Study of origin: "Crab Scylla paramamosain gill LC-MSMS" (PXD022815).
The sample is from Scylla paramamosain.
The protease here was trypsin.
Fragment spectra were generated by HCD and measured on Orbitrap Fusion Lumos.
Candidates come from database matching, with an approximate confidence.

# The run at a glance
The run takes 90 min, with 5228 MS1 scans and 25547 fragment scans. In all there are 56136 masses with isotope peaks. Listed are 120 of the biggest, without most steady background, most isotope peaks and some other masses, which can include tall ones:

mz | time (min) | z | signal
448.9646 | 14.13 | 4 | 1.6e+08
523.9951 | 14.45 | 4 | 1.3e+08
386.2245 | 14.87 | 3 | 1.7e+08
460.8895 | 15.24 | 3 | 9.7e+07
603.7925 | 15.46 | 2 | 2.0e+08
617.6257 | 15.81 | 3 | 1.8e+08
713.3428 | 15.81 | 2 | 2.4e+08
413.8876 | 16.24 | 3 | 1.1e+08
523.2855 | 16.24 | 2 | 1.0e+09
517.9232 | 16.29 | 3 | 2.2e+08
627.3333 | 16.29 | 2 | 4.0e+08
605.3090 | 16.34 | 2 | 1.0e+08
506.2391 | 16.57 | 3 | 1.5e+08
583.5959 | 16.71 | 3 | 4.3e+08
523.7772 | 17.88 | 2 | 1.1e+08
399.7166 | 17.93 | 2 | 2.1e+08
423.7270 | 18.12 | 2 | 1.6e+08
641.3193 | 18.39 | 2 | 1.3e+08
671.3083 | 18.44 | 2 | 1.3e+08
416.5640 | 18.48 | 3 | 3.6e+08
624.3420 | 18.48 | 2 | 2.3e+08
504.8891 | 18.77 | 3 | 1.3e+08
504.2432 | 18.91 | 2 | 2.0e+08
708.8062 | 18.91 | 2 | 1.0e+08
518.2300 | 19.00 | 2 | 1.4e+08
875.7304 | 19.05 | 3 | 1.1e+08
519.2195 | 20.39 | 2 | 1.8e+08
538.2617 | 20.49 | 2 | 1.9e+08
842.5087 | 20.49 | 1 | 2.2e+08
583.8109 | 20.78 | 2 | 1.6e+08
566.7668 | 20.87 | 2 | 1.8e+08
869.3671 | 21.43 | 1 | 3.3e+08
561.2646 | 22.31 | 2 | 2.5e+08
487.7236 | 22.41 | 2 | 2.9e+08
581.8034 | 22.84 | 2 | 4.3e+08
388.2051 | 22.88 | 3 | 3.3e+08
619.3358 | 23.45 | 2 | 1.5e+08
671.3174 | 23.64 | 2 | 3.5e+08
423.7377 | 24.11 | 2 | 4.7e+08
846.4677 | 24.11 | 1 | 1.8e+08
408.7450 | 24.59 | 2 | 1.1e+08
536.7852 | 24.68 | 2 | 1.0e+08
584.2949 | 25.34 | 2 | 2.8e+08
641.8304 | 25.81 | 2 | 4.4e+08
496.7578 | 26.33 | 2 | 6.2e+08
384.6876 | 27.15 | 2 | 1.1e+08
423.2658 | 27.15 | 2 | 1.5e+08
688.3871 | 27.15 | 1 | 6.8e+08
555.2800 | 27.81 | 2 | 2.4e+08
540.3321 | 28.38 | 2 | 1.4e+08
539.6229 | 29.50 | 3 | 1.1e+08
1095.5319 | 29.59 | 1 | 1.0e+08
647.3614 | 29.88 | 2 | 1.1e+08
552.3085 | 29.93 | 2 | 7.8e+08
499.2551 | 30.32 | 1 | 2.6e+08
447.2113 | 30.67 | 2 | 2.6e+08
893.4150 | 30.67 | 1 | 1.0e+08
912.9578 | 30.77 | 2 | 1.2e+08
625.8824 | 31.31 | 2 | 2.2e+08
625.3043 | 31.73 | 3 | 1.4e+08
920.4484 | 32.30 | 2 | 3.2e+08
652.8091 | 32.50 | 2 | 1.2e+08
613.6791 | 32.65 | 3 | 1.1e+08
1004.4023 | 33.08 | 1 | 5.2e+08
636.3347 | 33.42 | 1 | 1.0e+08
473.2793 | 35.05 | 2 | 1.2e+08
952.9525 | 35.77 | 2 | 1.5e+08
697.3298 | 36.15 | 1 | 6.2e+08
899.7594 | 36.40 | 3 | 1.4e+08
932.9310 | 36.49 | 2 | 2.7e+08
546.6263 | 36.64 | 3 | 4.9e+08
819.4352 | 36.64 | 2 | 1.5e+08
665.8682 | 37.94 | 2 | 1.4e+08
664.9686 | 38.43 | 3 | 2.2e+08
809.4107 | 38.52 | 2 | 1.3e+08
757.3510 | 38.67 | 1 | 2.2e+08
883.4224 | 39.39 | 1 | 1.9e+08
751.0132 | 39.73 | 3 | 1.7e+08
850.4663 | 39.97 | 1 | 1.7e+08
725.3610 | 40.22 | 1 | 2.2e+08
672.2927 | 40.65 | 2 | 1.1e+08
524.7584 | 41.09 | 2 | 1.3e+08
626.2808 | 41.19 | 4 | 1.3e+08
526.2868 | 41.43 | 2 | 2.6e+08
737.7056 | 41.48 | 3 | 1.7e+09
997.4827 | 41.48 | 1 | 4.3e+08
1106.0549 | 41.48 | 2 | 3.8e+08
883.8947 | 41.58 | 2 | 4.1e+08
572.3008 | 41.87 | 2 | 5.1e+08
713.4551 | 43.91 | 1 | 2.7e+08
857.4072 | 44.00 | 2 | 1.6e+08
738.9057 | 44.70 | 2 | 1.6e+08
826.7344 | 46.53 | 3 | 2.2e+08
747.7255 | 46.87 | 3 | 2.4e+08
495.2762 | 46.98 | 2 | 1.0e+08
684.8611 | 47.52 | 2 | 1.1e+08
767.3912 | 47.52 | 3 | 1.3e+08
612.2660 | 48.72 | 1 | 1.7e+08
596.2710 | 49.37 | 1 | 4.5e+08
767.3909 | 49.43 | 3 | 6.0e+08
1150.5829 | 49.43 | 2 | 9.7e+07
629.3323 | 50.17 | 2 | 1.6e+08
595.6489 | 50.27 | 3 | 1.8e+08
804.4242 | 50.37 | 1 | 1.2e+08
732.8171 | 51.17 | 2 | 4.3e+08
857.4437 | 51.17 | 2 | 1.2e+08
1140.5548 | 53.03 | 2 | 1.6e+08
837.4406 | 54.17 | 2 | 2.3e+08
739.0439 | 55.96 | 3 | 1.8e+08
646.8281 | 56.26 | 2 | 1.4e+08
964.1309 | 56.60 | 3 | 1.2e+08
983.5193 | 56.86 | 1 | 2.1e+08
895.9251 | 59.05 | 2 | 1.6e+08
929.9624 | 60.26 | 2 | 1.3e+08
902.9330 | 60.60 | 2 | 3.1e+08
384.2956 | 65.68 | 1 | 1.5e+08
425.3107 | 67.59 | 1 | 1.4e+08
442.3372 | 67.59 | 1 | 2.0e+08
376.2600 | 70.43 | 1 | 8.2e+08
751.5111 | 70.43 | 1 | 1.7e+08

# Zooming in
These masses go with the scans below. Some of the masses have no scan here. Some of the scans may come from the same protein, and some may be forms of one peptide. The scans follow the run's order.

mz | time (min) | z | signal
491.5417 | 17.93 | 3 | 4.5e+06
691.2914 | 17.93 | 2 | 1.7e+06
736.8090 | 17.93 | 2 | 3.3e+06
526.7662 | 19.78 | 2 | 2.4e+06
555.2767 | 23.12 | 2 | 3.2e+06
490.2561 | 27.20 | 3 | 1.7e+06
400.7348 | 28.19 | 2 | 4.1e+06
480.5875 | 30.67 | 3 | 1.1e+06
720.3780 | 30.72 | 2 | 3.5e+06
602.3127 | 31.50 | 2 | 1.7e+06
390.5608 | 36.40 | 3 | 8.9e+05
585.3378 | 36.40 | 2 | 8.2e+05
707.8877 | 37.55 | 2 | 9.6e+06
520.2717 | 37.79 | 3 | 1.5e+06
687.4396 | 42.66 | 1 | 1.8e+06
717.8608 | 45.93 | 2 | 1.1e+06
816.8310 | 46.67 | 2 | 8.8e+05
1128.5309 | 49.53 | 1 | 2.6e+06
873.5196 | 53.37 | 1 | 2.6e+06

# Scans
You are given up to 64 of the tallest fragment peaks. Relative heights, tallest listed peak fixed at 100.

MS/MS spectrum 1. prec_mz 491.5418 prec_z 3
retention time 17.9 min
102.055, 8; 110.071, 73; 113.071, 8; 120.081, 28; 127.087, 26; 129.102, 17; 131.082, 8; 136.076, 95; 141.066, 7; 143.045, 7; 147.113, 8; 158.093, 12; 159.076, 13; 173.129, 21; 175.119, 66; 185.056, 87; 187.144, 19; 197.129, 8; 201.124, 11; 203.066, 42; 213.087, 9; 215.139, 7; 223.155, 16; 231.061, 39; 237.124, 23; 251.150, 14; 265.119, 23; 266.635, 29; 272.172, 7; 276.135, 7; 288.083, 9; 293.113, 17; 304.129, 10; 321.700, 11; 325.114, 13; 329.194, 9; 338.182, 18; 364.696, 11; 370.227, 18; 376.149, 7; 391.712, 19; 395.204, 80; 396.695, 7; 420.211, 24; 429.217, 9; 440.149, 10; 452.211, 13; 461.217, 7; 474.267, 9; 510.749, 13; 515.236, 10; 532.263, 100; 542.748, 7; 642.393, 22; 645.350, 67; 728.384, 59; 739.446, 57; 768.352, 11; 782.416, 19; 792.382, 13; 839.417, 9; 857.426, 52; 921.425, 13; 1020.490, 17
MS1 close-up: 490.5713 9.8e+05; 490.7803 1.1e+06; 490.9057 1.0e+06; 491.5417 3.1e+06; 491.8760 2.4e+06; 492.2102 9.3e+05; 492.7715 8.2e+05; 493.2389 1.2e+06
Assignment: DDGTYEM(ox)IHGYR - 99%
From: glutamate dehydrogenase [NAD(P)(+)] (GDH, A0A0B5CZE6)
Peak identities:
- 102.055: immonium E
- 110.071: immonium H
- 131.082: internal GT-CO
- 136.076: immonium Y
- 141.066: internal GT-H2O
- 158.093: y1-NH3
- 159.076: internal GT
- 175.119: y1
- 203.066: a2
- 223.155: internal IH-CO
- 231.061: b2
- 237.124: internal TY-CO
- 251.150: internal IH
- 265.119: internal TY
- 266.635: y4++
- 288.083: b3
- 293.113: internal YE
- 338.182: y2
- 364.696: y6-CH4SO++
- 395.204: y3
- 396.695: y6++
- 429.217: y7-CH4SO++
- 440.149: internal YEM(ox)
- 452.211: y7-H2O++
- 461.217: y7++
- 510.749: y8-CH4SO++
- 515.236: y4-NH3
- 532.263: y4
- 542.748: y8++
- 645.350: y5
- 728.384: y6-CH4SO
- 792.382: y6
- 857.426: y7-CH4SO
- 921.425: y7
- 1020.490: y8-CH4SO

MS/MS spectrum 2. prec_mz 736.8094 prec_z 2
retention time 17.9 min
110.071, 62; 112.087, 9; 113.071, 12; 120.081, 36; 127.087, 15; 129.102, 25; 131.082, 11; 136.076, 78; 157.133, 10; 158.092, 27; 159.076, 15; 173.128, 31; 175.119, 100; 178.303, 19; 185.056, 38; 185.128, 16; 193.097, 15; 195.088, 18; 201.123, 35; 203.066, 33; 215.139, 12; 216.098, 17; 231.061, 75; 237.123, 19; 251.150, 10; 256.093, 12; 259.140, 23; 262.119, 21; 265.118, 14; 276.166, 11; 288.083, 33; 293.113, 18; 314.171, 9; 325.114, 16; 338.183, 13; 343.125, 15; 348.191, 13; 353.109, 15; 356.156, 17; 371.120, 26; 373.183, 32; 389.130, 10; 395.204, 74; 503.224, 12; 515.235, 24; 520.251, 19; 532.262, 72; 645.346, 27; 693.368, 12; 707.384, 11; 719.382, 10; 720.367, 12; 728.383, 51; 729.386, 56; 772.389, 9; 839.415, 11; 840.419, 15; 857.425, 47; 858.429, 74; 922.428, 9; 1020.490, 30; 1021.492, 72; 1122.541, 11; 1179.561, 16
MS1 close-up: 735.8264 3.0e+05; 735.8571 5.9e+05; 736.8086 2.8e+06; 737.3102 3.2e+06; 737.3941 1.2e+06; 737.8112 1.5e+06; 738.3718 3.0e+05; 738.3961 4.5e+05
The same neutral mass as scan 1, at another charge and at about the same time. Recurring here: that scan's b2, b3, y1, y2, y3, y4 and y5.
Assignment: DDGTYEM(ox)IHGYR - 99%
From: glutamate dehydrogenase [NAD(P)(+)] (GDH, A0A0B5CZE6)
Peak identities:
- 110.071: immonium H
- 112.087: immonium R-NH3
- 136.076: immonium Y
- 158.092: y1-NH3
- 175.119: y1
- 203.066: a2
- 231.061: b2
- 288.083: b3
- 338.183: y2
- 371.120: b4-H2O
- 389.130: b4
- 395.204: y3
- 515.235: y4-NH3
- 532.262: y4
- 645.346: y5
- 728.383: y6-CH4SO
- 857.425: y7-CH4SO
- 1020.490: y8-CH4SO

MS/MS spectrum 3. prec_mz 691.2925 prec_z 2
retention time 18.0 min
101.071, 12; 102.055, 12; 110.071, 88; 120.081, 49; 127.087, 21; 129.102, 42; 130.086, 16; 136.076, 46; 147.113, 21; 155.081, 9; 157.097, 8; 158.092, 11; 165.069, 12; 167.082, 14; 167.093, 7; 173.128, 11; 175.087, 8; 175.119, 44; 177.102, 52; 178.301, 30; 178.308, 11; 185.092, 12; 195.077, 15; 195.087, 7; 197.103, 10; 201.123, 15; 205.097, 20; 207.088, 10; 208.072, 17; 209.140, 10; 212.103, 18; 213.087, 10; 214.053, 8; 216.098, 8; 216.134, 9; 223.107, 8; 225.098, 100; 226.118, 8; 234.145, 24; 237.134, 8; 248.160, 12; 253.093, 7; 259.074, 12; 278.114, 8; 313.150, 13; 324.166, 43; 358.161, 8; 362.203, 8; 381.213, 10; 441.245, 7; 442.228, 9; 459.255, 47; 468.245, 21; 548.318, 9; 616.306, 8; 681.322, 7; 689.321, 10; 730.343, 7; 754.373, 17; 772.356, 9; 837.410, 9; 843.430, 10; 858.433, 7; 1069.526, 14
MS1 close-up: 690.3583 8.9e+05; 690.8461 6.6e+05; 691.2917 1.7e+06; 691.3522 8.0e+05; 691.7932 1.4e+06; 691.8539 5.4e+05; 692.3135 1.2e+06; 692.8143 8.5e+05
Assignment: GFEM(ox)M(ox)GTQSFSK - 99%
From: Aspartate aminotransferase (O3P69_008632, A0AAW0SMC7)
Peak identities:
- 101.071: immonium Q
- 102.055: immonium E
- 120.081: immonium F
- 129.102: y1-H2O
- 130.086: y1-NH3
- 147.113: y1
- 177.102: a2
- 205.097: b2
- 216.134: y2-H2O
- 234.145: y2
- 381.213: y3
- 468.245: y4
- 754.373: y7
- 837.410: y8-CH4SO
Probable co-eluting peptide: SHVIEDLEPNTK, 2+, precursor 691.35. Ions: b2 225.098, y2 248.160, b3 324.166, y3 362.203, y4 459.255, b6 681.322

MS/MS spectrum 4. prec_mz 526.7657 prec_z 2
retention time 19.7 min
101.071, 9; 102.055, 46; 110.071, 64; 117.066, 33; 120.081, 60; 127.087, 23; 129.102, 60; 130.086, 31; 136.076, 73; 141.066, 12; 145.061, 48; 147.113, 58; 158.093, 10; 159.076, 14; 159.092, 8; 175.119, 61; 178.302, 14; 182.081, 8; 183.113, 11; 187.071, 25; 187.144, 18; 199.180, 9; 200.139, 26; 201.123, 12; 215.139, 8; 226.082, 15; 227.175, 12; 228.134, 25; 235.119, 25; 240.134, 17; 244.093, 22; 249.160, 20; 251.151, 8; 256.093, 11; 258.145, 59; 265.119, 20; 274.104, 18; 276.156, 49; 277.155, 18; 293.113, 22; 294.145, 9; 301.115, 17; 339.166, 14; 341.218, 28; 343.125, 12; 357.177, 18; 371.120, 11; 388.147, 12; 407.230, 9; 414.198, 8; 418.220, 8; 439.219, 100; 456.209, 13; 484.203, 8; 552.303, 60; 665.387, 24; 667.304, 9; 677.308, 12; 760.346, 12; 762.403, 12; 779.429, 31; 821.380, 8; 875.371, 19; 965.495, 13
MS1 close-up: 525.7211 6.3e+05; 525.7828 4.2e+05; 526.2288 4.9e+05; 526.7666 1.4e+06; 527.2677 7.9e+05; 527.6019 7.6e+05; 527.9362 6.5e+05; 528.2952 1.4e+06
Assignment: SGENLLYEK - 99%
From: glutamate dehydrogenase [NAD(P)(+)] (GDH, A0A0B5CZE6)
Peak identities:
- 102.055: immonium E
- 117.066: a2
- 129.102: y1-H2O
- 130.086: y1-NH3
- 136.076: immonium Y
- 145.061: b2
- 147.113: y1
- 159.076: internal GE-CO
- 187.071: internal GE
- 199.180: internal LL-CO
- 200.139: internal NL-CO
- 226.082: internal EN-H2O
- 227.175: internal LL
- 228.134: internal NL
- 244.093: internal EN
- 249.160: internal LY-CO
- 256.093: b3-H2O
- 258.145: y2-H2O
- 265.119: internal YE-CO
- 274.104: b3
- 276.156: y2
- 277.155: internal LY
- 293.113: internal YE
- 301.115: internal GEN
- 339.166: internal ENL-H2O
- 341.218: internal NLL
- 357.177: internal ENL
- 371.120: b4-NH3
- 388.147: b4
- 414.198: internal GENL
- 439.219: y3
- 484.203: b5-NH3
- 552.303: y4
- 665.387: y5
- 760.346: b7-NH3
- 762.403: y6-NH3
- 779.429: y6
- 965.495: y8

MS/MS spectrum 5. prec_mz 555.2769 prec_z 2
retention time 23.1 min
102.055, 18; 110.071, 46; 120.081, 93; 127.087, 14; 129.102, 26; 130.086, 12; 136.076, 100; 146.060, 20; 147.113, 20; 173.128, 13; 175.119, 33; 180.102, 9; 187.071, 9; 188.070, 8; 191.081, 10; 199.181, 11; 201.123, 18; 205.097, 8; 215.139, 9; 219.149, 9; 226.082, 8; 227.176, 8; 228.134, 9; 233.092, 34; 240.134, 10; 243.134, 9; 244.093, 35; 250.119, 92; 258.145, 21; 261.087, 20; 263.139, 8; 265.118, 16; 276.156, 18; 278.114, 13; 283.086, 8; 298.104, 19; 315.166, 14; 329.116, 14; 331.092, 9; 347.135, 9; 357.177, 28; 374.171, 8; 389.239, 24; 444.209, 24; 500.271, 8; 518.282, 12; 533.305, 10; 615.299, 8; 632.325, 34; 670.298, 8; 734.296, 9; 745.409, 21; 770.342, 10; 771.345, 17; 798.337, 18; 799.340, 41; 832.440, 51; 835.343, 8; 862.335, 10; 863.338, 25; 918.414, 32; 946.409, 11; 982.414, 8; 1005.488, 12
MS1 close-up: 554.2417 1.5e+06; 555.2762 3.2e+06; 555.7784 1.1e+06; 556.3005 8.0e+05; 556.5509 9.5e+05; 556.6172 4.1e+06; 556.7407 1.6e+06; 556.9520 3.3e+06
Assignment: NYSINELEK - 99%
From: glutamate dehydrogenase [NAD(P)(+)] (GDH, A0A0B5CZE6)
Peak identities:
- 102.055: immonium E
- 129.102: y1-H2O
- 130.086: y1-NH3
- 136.076: immonium Y
- 147.113: y1
- 250.119: a2
- 258.145: y2-H2O
- 261.087: b2-NH3
- 276.156: y2
- 278.114: b2
- 315.166: internal SIN
- 347.135: b3-H2O
- 357.177: internal INE
- 389.239: y3
- 444.209: internal SINE
- 500.271: y4-H2O
- 518.282: y4
- 615.299: y5-NH3
- 632.325: y5
- 745.409: y6
- 832.440: y7
- 946.409: b8-NH3

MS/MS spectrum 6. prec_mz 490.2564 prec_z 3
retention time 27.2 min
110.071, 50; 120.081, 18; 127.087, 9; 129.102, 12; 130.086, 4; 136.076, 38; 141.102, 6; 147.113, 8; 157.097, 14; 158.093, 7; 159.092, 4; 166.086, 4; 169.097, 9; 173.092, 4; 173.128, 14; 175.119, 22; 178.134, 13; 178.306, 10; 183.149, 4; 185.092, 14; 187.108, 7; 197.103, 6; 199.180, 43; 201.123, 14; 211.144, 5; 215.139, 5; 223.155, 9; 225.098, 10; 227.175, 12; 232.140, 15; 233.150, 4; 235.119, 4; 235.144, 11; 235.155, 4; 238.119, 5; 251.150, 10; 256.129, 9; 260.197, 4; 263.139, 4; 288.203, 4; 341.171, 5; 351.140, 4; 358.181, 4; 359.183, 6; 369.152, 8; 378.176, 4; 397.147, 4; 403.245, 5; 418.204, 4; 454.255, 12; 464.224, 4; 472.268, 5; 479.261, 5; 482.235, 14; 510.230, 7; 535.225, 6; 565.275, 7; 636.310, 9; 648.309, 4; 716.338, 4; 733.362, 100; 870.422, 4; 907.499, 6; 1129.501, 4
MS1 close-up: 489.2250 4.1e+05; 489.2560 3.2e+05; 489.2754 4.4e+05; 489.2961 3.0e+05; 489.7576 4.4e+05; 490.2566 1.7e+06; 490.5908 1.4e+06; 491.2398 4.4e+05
Assignment: ILLGDSHPAFGEGR - 99%
From: Aspartate aminotransferase (O3P69_008632, A0AAW0SMC7)
Peak identities:
- 110.071: immonium H
- 120.081: immonium F
- 141.102: internal PA-CO
- 158.093: y1-NH3
- 169.097: internal PA
- 175.119: y1
- 197.103: internal SH-CO
- 199.180: a2
- 225.098: internal SH
- 227.175: b2
- 232.140: y2
- 235.119: internal HP
- 358.181: y7-H2O++
- 397.147: internal GDSH
- 418.204: y4
- 565.275: y5
- 636.310: y6
- 716.338: y7-NH3
- 733.362: y7
- 870.422: y8
- 1129.501: y11

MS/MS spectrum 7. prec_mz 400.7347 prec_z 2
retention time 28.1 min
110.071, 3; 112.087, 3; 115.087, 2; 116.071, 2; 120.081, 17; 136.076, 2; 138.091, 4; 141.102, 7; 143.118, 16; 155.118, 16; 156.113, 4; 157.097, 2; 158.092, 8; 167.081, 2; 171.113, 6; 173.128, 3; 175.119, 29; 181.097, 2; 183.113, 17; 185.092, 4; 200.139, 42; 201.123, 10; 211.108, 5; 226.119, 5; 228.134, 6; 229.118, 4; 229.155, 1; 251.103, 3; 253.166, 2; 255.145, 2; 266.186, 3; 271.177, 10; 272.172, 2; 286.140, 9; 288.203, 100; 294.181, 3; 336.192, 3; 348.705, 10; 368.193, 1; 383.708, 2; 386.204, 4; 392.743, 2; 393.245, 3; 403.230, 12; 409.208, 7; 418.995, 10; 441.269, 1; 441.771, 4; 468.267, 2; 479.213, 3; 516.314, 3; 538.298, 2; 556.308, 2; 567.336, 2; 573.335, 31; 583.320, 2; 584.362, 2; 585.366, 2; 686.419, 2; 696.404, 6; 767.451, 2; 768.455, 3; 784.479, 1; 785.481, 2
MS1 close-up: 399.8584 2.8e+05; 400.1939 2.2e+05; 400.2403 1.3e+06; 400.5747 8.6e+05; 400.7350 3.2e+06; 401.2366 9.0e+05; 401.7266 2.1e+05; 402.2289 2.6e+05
Assignment: NLGIDLR - 99%
From: glutamate dehydrogenase [NAD(P)(+)] (GDH, A0A0B5CZE6)
Peak identities:
- 112.087: immonium R-NH3
- 143.118: internal LG-CO
- 158.092: y1-NH3
- 171.113: internal LG
- 175.119: y1
- 200.139: a2
- 201.123: internal ID-CO
- 211.108: b2-NH3
- 228.134: b2
- 229.118: internal ID
- 271.177: y2-NH3
- 286.140: internal GID
- 288.203: y2
- 386.204: y3-NH3
- 403.230: y3
- 516.314: y4
- 556.308: y5-NH3
- 573.335: y5
- 686.419: y6

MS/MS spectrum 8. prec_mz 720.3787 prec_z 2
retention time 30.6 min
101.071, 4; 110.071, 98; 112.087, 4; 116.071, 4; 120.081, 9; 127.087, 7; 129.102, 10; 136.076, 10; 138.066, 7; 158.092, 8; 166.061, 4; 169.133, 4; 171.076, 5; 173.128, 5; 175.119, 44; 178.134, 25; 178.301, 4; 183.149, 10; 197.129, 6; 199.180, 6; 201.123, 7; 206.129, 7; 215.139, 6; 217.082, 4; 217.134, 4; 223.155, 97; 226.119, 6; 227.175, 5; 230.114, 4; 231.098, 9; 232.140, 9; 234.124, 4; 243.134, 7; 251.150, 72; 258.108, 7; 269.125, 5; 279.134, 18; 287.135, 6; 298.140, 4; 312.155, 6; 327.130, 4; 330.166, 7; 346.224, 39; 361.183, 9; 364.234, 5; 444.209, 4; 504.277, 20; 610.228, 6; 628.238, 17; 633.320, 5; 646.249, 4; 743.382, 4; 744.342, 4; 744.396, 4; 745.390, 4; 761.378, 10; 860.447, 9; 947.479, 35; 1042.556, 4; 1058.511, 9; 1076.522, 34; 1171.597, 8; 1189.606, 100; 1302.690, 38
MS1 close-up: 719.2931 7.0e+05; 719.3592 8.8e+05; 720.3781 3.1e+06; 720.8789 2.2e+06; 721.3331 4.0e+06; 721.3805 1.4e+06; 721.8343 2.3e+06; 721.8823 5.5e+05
Assignment: HLLESVQESLER - 99%
From: glutamate dehydrogenase [NAD(P)(+)] (GDH, A0A0B5CZE6)
Peak identities:
- 101.071: immonium Q
- 110.071: immonium H
- 112.087: immonium R-NH3
- 158.092: y1-NH3
- 173.128: internal SL-CO
- 175.119: y1
- 199.180: internal LL-CO
- 201.123: internal SL
- 215.139: internal LE-CO
- 217.082: internal ES
- 223.155: a2
- 227.175: internal LL
- 230.114: internal QE-CO
- 243.134: internal LE
- 251.150: b2
- 258.108: internal QE
- 287.135: y2-NH3
- 312.155: internal LES-H2O
- 330.166: internal LES
- 346.224: b3-H2O
- 364.234: b3
- 444.209: internal ESVQ
- 504.277: y4
- 633.320: y5
- 761.378: y6
- 860.447: y7
- 947.479: y8
- 1058.511: y9-H2O
- 1076.522: y9
- 1171.597: y10-H2O
- 1189.606: y10
- 1302.690: y11

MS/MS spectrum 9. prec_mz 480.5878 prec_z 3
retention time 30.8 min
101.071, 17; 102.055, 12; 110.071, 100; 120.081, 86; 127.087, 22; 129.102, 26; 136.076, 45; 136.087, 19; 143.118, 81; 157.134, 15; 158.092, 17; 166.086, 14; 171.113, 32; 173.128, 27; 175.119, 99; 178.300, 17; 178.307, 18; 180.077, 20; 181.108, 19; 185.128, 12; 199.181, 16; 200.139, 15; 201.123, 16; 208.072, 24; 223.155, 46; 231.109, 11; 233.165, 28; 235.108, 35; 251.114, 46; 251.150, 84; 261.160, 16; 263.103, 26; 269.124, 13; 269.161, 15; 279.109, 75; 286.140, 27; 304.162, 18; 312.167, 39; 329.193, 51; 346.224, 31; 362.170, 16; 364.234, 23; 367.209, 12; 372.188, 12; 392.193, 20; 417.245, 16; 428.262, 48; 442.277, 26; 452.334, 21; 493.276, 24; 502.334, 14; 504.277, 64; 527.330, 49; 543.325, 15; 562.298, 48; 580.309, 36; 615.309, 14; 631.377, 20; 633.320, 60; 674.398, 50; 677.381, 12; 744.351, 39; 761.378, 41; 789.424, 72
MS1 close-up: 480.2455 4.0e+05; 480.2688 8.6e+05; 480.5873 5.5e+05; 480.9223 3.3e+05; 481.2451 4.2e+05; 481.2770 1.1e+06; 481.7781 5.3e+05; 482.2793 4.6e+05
Same neutral mass as scan 8, in a different charge state and at about the same time. Recurring here: scan 8's b2, b3, y1, y4, y5 and y6.
Assignment: HLLESVQESLER - 99%
From: glutamate dehydrogenase [NAD(P)(+)] (GDH, A0A0B5CZE6)
Peak identities:
- 101.071: immonium Q
- 102.055: immonium E
- 110.071: immonium H
- 158.092: y1-NH3
- 173.128: internal SL-CO
- 175.119: y1
- 201.123: internal SL
- 223.155: a2
- 251.150: b2
- 304.162: y2
- 346.224: b3-H2O
- 364.234: b3
- 372.188: y6-H2O++
- 417.245: y3
- 493.276: b4
- 504.277: y4
- 562.298: b5-H2O
- 580.309: b5
- 615.309: y5-H2O
- 633.320: y5
- 744.351: y6-NH3
- 761.378: y6
- 789.424: b7-H2O

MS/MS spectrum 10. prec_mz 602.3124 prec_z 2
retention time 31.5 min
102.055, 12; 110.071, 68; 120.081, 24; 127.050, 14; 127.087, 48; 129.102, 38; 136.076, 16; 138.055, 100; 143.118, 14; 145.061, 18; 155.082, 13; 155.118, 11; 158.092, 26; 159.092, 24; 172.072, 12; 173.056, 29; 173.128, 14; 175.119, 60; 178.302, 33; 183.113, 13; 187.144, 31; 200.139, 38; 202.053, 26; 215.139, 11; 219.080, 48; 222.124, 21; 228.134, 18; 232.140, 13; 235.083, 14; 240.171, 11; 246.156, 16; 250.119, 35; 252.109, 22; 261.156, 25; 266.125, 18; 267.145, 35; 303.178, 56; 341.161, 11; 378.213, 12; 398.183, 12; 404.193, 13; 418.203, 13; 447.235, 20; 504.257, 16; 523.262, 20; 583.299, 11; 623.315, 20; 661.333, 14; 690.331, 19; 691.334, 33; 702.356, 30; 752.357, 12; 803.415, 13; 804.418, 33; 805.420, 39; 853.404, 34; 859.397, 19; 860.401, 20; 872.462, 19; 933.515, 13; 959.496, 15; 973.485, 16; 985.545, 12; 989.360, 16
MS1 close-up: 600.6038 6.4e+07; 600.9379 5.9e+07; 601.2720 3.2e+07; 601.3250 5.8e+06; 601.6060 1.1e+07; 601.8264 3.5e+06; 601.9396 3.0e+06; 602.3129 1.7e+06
Assignment: AM(ox)IGITPGWGGK - 90%
From: glutamate dehydrogenase [NAD(P)(+)] (GDH, A0A0B5CZE6)
Peak identities:
- 129.102: y1-H2O
- 155.082: b2-CH4SO
- 159.092: immonium W
- 219.080: b2
- 261.156: y3
- 447.235: y4
- 504.257: y5
- 702.356: y7
- 872.462: y9
- 985.545: y10

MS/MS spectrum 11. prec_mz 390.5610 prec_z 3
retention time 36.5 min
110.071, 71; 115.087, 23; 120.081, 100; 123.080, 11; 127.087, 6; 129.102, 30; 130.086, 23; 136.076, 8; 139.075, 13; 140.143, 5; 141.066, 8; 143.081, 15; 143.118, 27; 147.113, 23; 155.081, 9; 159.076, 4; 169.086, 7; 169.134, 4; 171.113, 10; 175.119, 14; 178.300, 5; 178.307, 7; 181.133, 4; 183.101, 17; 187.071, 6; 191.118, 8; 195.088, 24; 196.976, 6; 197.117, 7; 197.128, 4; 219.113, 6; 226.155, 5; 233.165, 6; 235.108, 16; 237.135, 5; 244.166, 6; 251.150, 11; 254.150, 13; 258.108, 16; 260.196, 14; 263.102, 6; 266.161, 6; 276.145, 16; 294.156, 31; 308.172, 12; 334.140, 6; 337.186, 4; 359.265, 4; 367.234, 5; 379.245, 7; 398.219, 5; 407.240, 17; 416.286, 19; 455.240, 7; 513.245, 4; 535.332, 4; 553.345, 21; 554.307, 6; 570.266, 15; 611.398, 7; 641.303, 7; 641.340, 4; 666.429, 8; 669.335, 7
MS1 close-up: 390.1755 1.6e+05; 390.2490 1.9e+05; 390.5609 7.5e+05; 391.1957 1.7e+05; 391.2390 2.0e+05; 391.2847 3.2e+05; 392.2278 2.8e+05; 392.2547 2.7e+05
Assignment: VAADFLHGVLK - 99%
From: Aspartate aminotransferase (O3P69_008632, A0AAW0SMC7)
Peak identities:
- 110.071: immonium H
- 120.081: immonium F
- 129.102: y1-H2O
- 130.086: y1-NH3
- 143.118: a2
- 147.113: y1
- 171.113: b2
- 258.108: internal AAD
- 260.196: y2
- 294.156: internal HGV
- 308.172: internal LHG
- 334.140: internal ADF
- 359.265: y3
- 398.219: internal FLH
- 407.240: internal LHGV
- 416.286: y4
- 455.240: internal FLHG
- 513.245: internal DFLH
- 553.345: y5
- 666.429: y6

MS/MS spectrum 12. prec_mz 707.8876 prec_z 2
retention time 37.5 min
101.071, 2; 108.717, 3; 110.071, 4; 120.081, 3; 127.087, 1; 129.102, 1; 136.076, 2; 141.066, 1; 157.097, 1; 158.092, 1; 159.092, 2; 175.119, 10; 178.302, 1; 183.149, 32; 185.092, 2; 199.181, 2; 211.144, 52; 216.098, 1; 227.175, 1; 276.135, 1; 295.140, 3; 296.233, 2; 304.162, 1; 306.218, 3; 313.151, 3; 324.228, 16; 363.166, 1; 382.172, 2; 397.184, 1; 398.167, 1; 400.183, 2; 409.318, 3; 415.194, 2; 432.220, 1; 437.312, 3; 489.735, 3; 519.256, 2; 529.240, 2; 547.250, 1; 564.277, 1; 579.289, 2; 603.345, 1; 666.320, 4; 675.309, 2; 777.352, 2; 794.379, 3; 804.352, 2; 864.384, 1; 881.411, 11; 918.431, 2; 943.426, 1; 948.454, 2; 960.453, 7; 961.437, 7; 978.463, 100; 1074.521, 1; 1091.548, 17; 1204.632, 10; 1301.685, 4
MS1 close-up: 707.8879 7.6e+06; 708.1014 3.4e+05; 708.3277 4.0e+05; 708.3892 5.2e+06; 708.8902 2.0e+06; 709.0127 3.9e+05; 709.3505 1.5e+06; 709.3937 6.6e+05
Assignment: IPIIPSQSFQER - 99%
From: glutamate dehydrogenase [NAD(P)(+)] (GDH, A0A0B5CZE6)
Peak identities:
- 101.071: immonium Q
- 120.081: immonium F
- 157.097: internal PS-CO
- 158.092: y1-NH3
- 175.119: y1
- 183.149: a2
- 185.092: internal PS
- 199.181: internal II-CO
- 211.144: b2
- 216.098: internal SQ
- 227.175: internal II
- 276.135: internal FQ
- 295.140: internal PSQ-H2O
- 296.233: a3
- 304.162: y2
- 306.218: b3-H2O
- 313.151: internal PSQ
- 324.228: b3
- 363.166: internal QSF
- 400.183: internal PSQS
- 409.318: a4
- 415.194: y3-NH3
- 432.220: y3
- 437.312: b4
- 489.735: y8++
- 547.250: internal PSQSF
- 579.289: y4
- 666.320: y5
- 675.309: internal PSQSFQ
- 777.352: y6-NH3
- 794.379: y6
- 864.384: y7-NH3
- 881.411: y7
- 960.453: y8-H2O
- 961.437: y8-NH3
- 978.463: y8
- 1074.521: y9-NH3
- 1091.548: y9
- 1204.632: y10
- 1301.685: y11

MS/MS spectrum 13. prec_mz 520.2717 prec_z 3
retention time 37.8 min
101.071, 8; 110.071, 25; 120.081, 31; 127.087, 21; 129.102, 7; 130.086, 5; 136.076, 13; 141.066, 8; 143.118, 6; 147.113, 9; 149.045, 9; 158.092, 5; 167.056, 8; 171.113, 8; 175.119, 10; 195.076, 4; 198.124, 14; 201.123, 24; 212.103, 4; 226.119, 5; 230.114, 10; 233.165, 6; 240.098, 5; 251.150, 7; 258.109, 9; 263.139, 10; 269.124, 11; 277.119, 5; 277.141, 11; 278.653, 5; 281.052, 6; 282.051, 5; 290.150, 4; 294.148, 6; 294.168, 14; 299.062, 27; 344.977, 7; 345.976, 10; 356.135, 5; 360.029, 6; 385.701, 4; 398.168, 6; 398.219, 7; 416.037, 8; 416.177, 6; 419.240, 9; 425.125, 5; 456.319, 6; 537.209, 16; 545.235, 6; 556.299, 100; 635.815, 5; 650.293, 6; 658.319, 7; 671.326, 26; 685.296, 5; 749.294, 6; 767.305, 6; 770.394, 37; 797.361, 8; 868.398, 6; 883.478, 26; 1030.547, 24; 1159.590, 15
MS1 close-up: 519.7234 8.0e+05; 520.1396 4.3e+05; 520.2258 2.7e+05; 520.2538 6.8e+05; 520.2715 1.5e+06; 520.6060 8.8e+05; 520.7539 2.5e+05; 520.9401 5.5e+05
Assignment: IGTQEFIVDHRPF - 99%
From: phosphoglucomutase (alpha-D-glucose-1,6-bisphosphate-dependent) (O3P69_006281, A0AAW0U1Y4)
Peak identities:
- 101.071: immonium Q
- 110.071: immonium H
- 120.081: immonium F
- 143.118: a2
- 171.113: b2
- 212.103: internal TQ-H2O
- 230.114: internal TQ
- 240.098: internal QE-H2O
- 258.109: internal QE
- 263.139: y2
- 277.119: internal EF
- 278.653: y4++
- 294.168: internal HR
- 385.701: y6++
- 416.177: internal GTQE
- 419.240: y3
- 556.299: y4
- 635.815: y10-NH3++
- 658.319: b6-H2O
- 671.326: y5
- 770.394: y6
- 883.478: y7
- 1030.547: y8
- 1159.590: y9

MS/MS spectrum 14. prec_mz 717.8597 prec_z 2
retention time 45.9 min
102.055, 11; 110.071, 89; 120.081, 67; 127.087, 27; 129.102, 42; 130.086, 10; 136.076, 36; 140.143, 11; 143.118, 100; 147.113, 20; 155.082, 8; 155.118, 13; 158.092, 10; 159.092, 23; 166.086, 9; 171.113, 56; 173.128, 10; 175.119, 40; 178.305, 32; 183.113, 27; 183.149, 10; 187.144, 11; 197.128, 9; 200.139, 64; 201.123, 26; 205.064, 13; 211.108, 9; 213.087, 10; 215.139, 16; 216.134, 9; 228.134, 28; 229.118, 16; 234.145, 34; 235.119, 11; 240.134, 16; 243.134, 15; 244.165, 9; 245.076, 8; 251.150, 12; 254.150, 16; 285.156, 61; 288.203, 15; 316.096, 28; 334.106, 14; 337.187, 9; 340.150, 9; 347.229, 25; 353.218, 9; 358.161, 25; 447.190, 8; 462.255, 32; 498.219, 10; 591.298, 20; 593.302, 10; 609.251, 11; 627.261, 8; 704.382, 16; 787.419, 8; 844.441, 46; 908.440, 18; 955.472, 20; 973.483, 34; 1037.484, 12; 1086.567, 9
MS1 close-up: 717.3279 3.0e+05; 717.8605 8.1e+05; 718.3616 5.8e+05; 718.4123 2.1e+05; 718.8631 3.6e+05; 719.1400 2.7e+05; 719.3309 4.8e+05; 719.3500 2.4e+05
Assignment: GLNIEGM(ox)LEDLSK - 99%
From: Aspartate aminotransferase (O3P69_008632, A0AAW0SMC7)
Peak identities:
- 102.055: immonium E
- 129.102: y1-H2O
- 130.086: y1-NH3
- 143.118: a2
- 147.113: y1
- 171.113: b2
- 216.134: y2-H2O
- 234.145: y2
- 285.156: b3
- 316.096: internal EGM(ox)-H2O
- 334.106: internal EGM(ox)
- 340.150: internal LED-H2O
- 347.229: y3
- 358.161: internal LED
- 447.190: internal IEGM(ox)
- 462.255: y4
- 591.298: y5
- 704.382: y6
- 787.419: y7-CH4SO
- 844.441: y8-CH4SO
- 908.440: y8
- 973.483: y9-CH4SO
- 1037.484: y9
- 1086.567: y10-CH4SO

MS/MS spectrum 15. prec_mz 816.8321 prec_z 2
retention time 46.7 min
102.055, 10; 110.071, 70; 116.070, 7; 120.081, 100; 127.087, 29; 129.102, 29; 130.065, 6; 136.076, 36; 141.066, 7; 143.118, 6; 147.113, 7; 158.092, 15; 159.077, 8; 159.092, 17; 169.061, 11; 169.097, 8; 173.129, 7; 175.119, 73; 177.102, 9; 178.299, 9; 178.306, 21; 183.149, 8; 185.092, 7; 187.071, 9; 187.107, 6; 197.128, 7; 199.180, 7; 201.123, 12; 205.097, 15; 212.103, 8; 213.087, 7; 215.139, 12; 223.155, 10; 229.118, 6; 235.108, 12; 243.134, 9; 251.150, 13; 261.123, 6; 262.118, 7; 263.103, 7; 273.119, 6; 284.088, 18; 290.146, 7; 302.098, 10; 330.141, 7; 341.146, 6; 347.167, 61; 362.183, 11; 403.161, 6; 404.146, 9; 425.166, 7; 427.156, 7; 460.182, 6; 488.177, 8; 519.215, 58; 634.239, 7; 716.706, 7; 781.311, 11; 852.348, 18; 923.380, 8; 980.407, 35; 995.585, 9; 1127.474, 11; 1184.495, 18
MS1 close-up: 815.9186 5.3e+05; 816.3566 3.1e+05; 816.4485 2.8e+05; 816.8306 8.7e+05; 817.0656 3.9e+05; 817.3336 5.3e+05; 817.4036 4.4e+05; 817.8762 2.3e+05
Assignment: EGDFGFGAAFDGDGDR - 99%
From: phosphoglucomutase (alpha-D-glucose-1,6-bisphosphate-dependent) (O3P69_006281, A0AAW0U1Y4)
Peak identities:
- 102.055: a1
- 120.081: immonium F
- 158.092: y1-NH3
- 159.077: a2
- 169.061: b2-H2O
- 175.119: y1
- 177.102: internal FG-CO
- 187.071: b2
- 205.097: internal FG
- 235.108: internal DF-CO
- 262.118: internal GFG
- 263.103: internal DF
- 273.119: y2-NH3
- 284.088: b3-H2O
- 290.146: y2
- 302.098: b3
- 330.141: y3-NH3
- 347.167: y3
- 488.177: b5-H2O
- 519.215: y5
- 634.239: y6
- 781.311: b8
- 852.348: b9
- 923.380: y9
- 980.407: y10
- 1127.474: y11
- 1184.495: y12

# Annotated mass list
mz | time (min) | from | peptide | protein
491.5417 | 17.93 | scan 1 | DDGTYEM(ox)IHGYR | GDH
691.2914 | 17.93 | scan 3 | GFEM(ox)M(ox)GTQSFSK | Aspartate aminotransferase (A0AAW0SMC7)
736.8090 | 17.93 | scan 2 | DDGTYEM(ox)IHGYR | GDH
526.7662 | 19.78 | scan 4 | SGENLLYEK | GDH
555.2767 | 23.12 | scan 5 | NYSINELEK | GDH
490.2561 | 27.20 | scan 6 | ILLGDSHPAFGEGR | Aspartate aminotransferase (A0AAW0SMC7)
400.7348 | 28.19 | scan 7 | NLGIDLR | GDH
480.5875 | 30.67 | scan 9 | HLLESVQESLER | GDH
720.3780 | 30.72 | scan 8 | HLLESVQESLER | GDH
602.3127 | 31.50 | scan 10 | AM(ox)IGITPGWGGK | GDH
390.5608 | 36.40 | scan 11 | VAADFLHGVLK | Aspartate aminotransferase (A0AAW0SMC7)
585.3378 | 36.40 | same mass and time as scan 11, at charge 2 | VAADFLHGVLK | Aspartate aminotransferase (A0AAW0SMC7)
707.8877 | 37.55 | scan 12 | IPIIPSQSFQER | GDH
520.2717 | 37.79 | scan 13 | IGTQEFIVDHRPF | phosphoglucomutase (alpha-D-glucose-1,6-bisphosphate-dependent) (A0AAW0U1Y4)
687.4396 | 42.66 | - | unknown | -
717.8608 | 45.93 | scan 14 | GLNIEGM(ox)LEDLSK | Aspartate aminotransferase (A0AAW0SMC7)
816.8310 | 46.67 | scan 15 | EGDFGFGAAFDGDGDR | phosphoglucomutase (alpha-D-glucose-1,6-bisphosphate-dependent) (A0AAW0U1Y4)
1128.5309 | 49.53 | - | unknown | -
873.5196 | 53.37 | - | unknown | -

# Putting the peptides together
- Scans 1, 2, 4, 5, 7, 8, 9, 10 and 12: 7 peptides of glutamate dehydrogenase [NAD(P)(+)] (GDH, A0A0B5CZE6). These scans cover residues 119-130, 186-194, 285-296, 362-370, 460-471, 480-491 and 524-530 of its 553 residues.
- Scans 3, 6, 11 and 14: 4 peptides of Aspartate aminotransferase (O3P69_008632, A0AAW0SMC7). These scans cover residues 86-99, 114-124, 162-174 and 242-253 of its 409 residues.
- Scans 13 and 15: 2 peptides of phosphoglucomutase (alpha-D-glucose-1,6-bisphosphate-dependent) (O3P69_006281, A0AAW0U1Y4). These scans cover residues 169-181 and 277-292 of its 561 residues.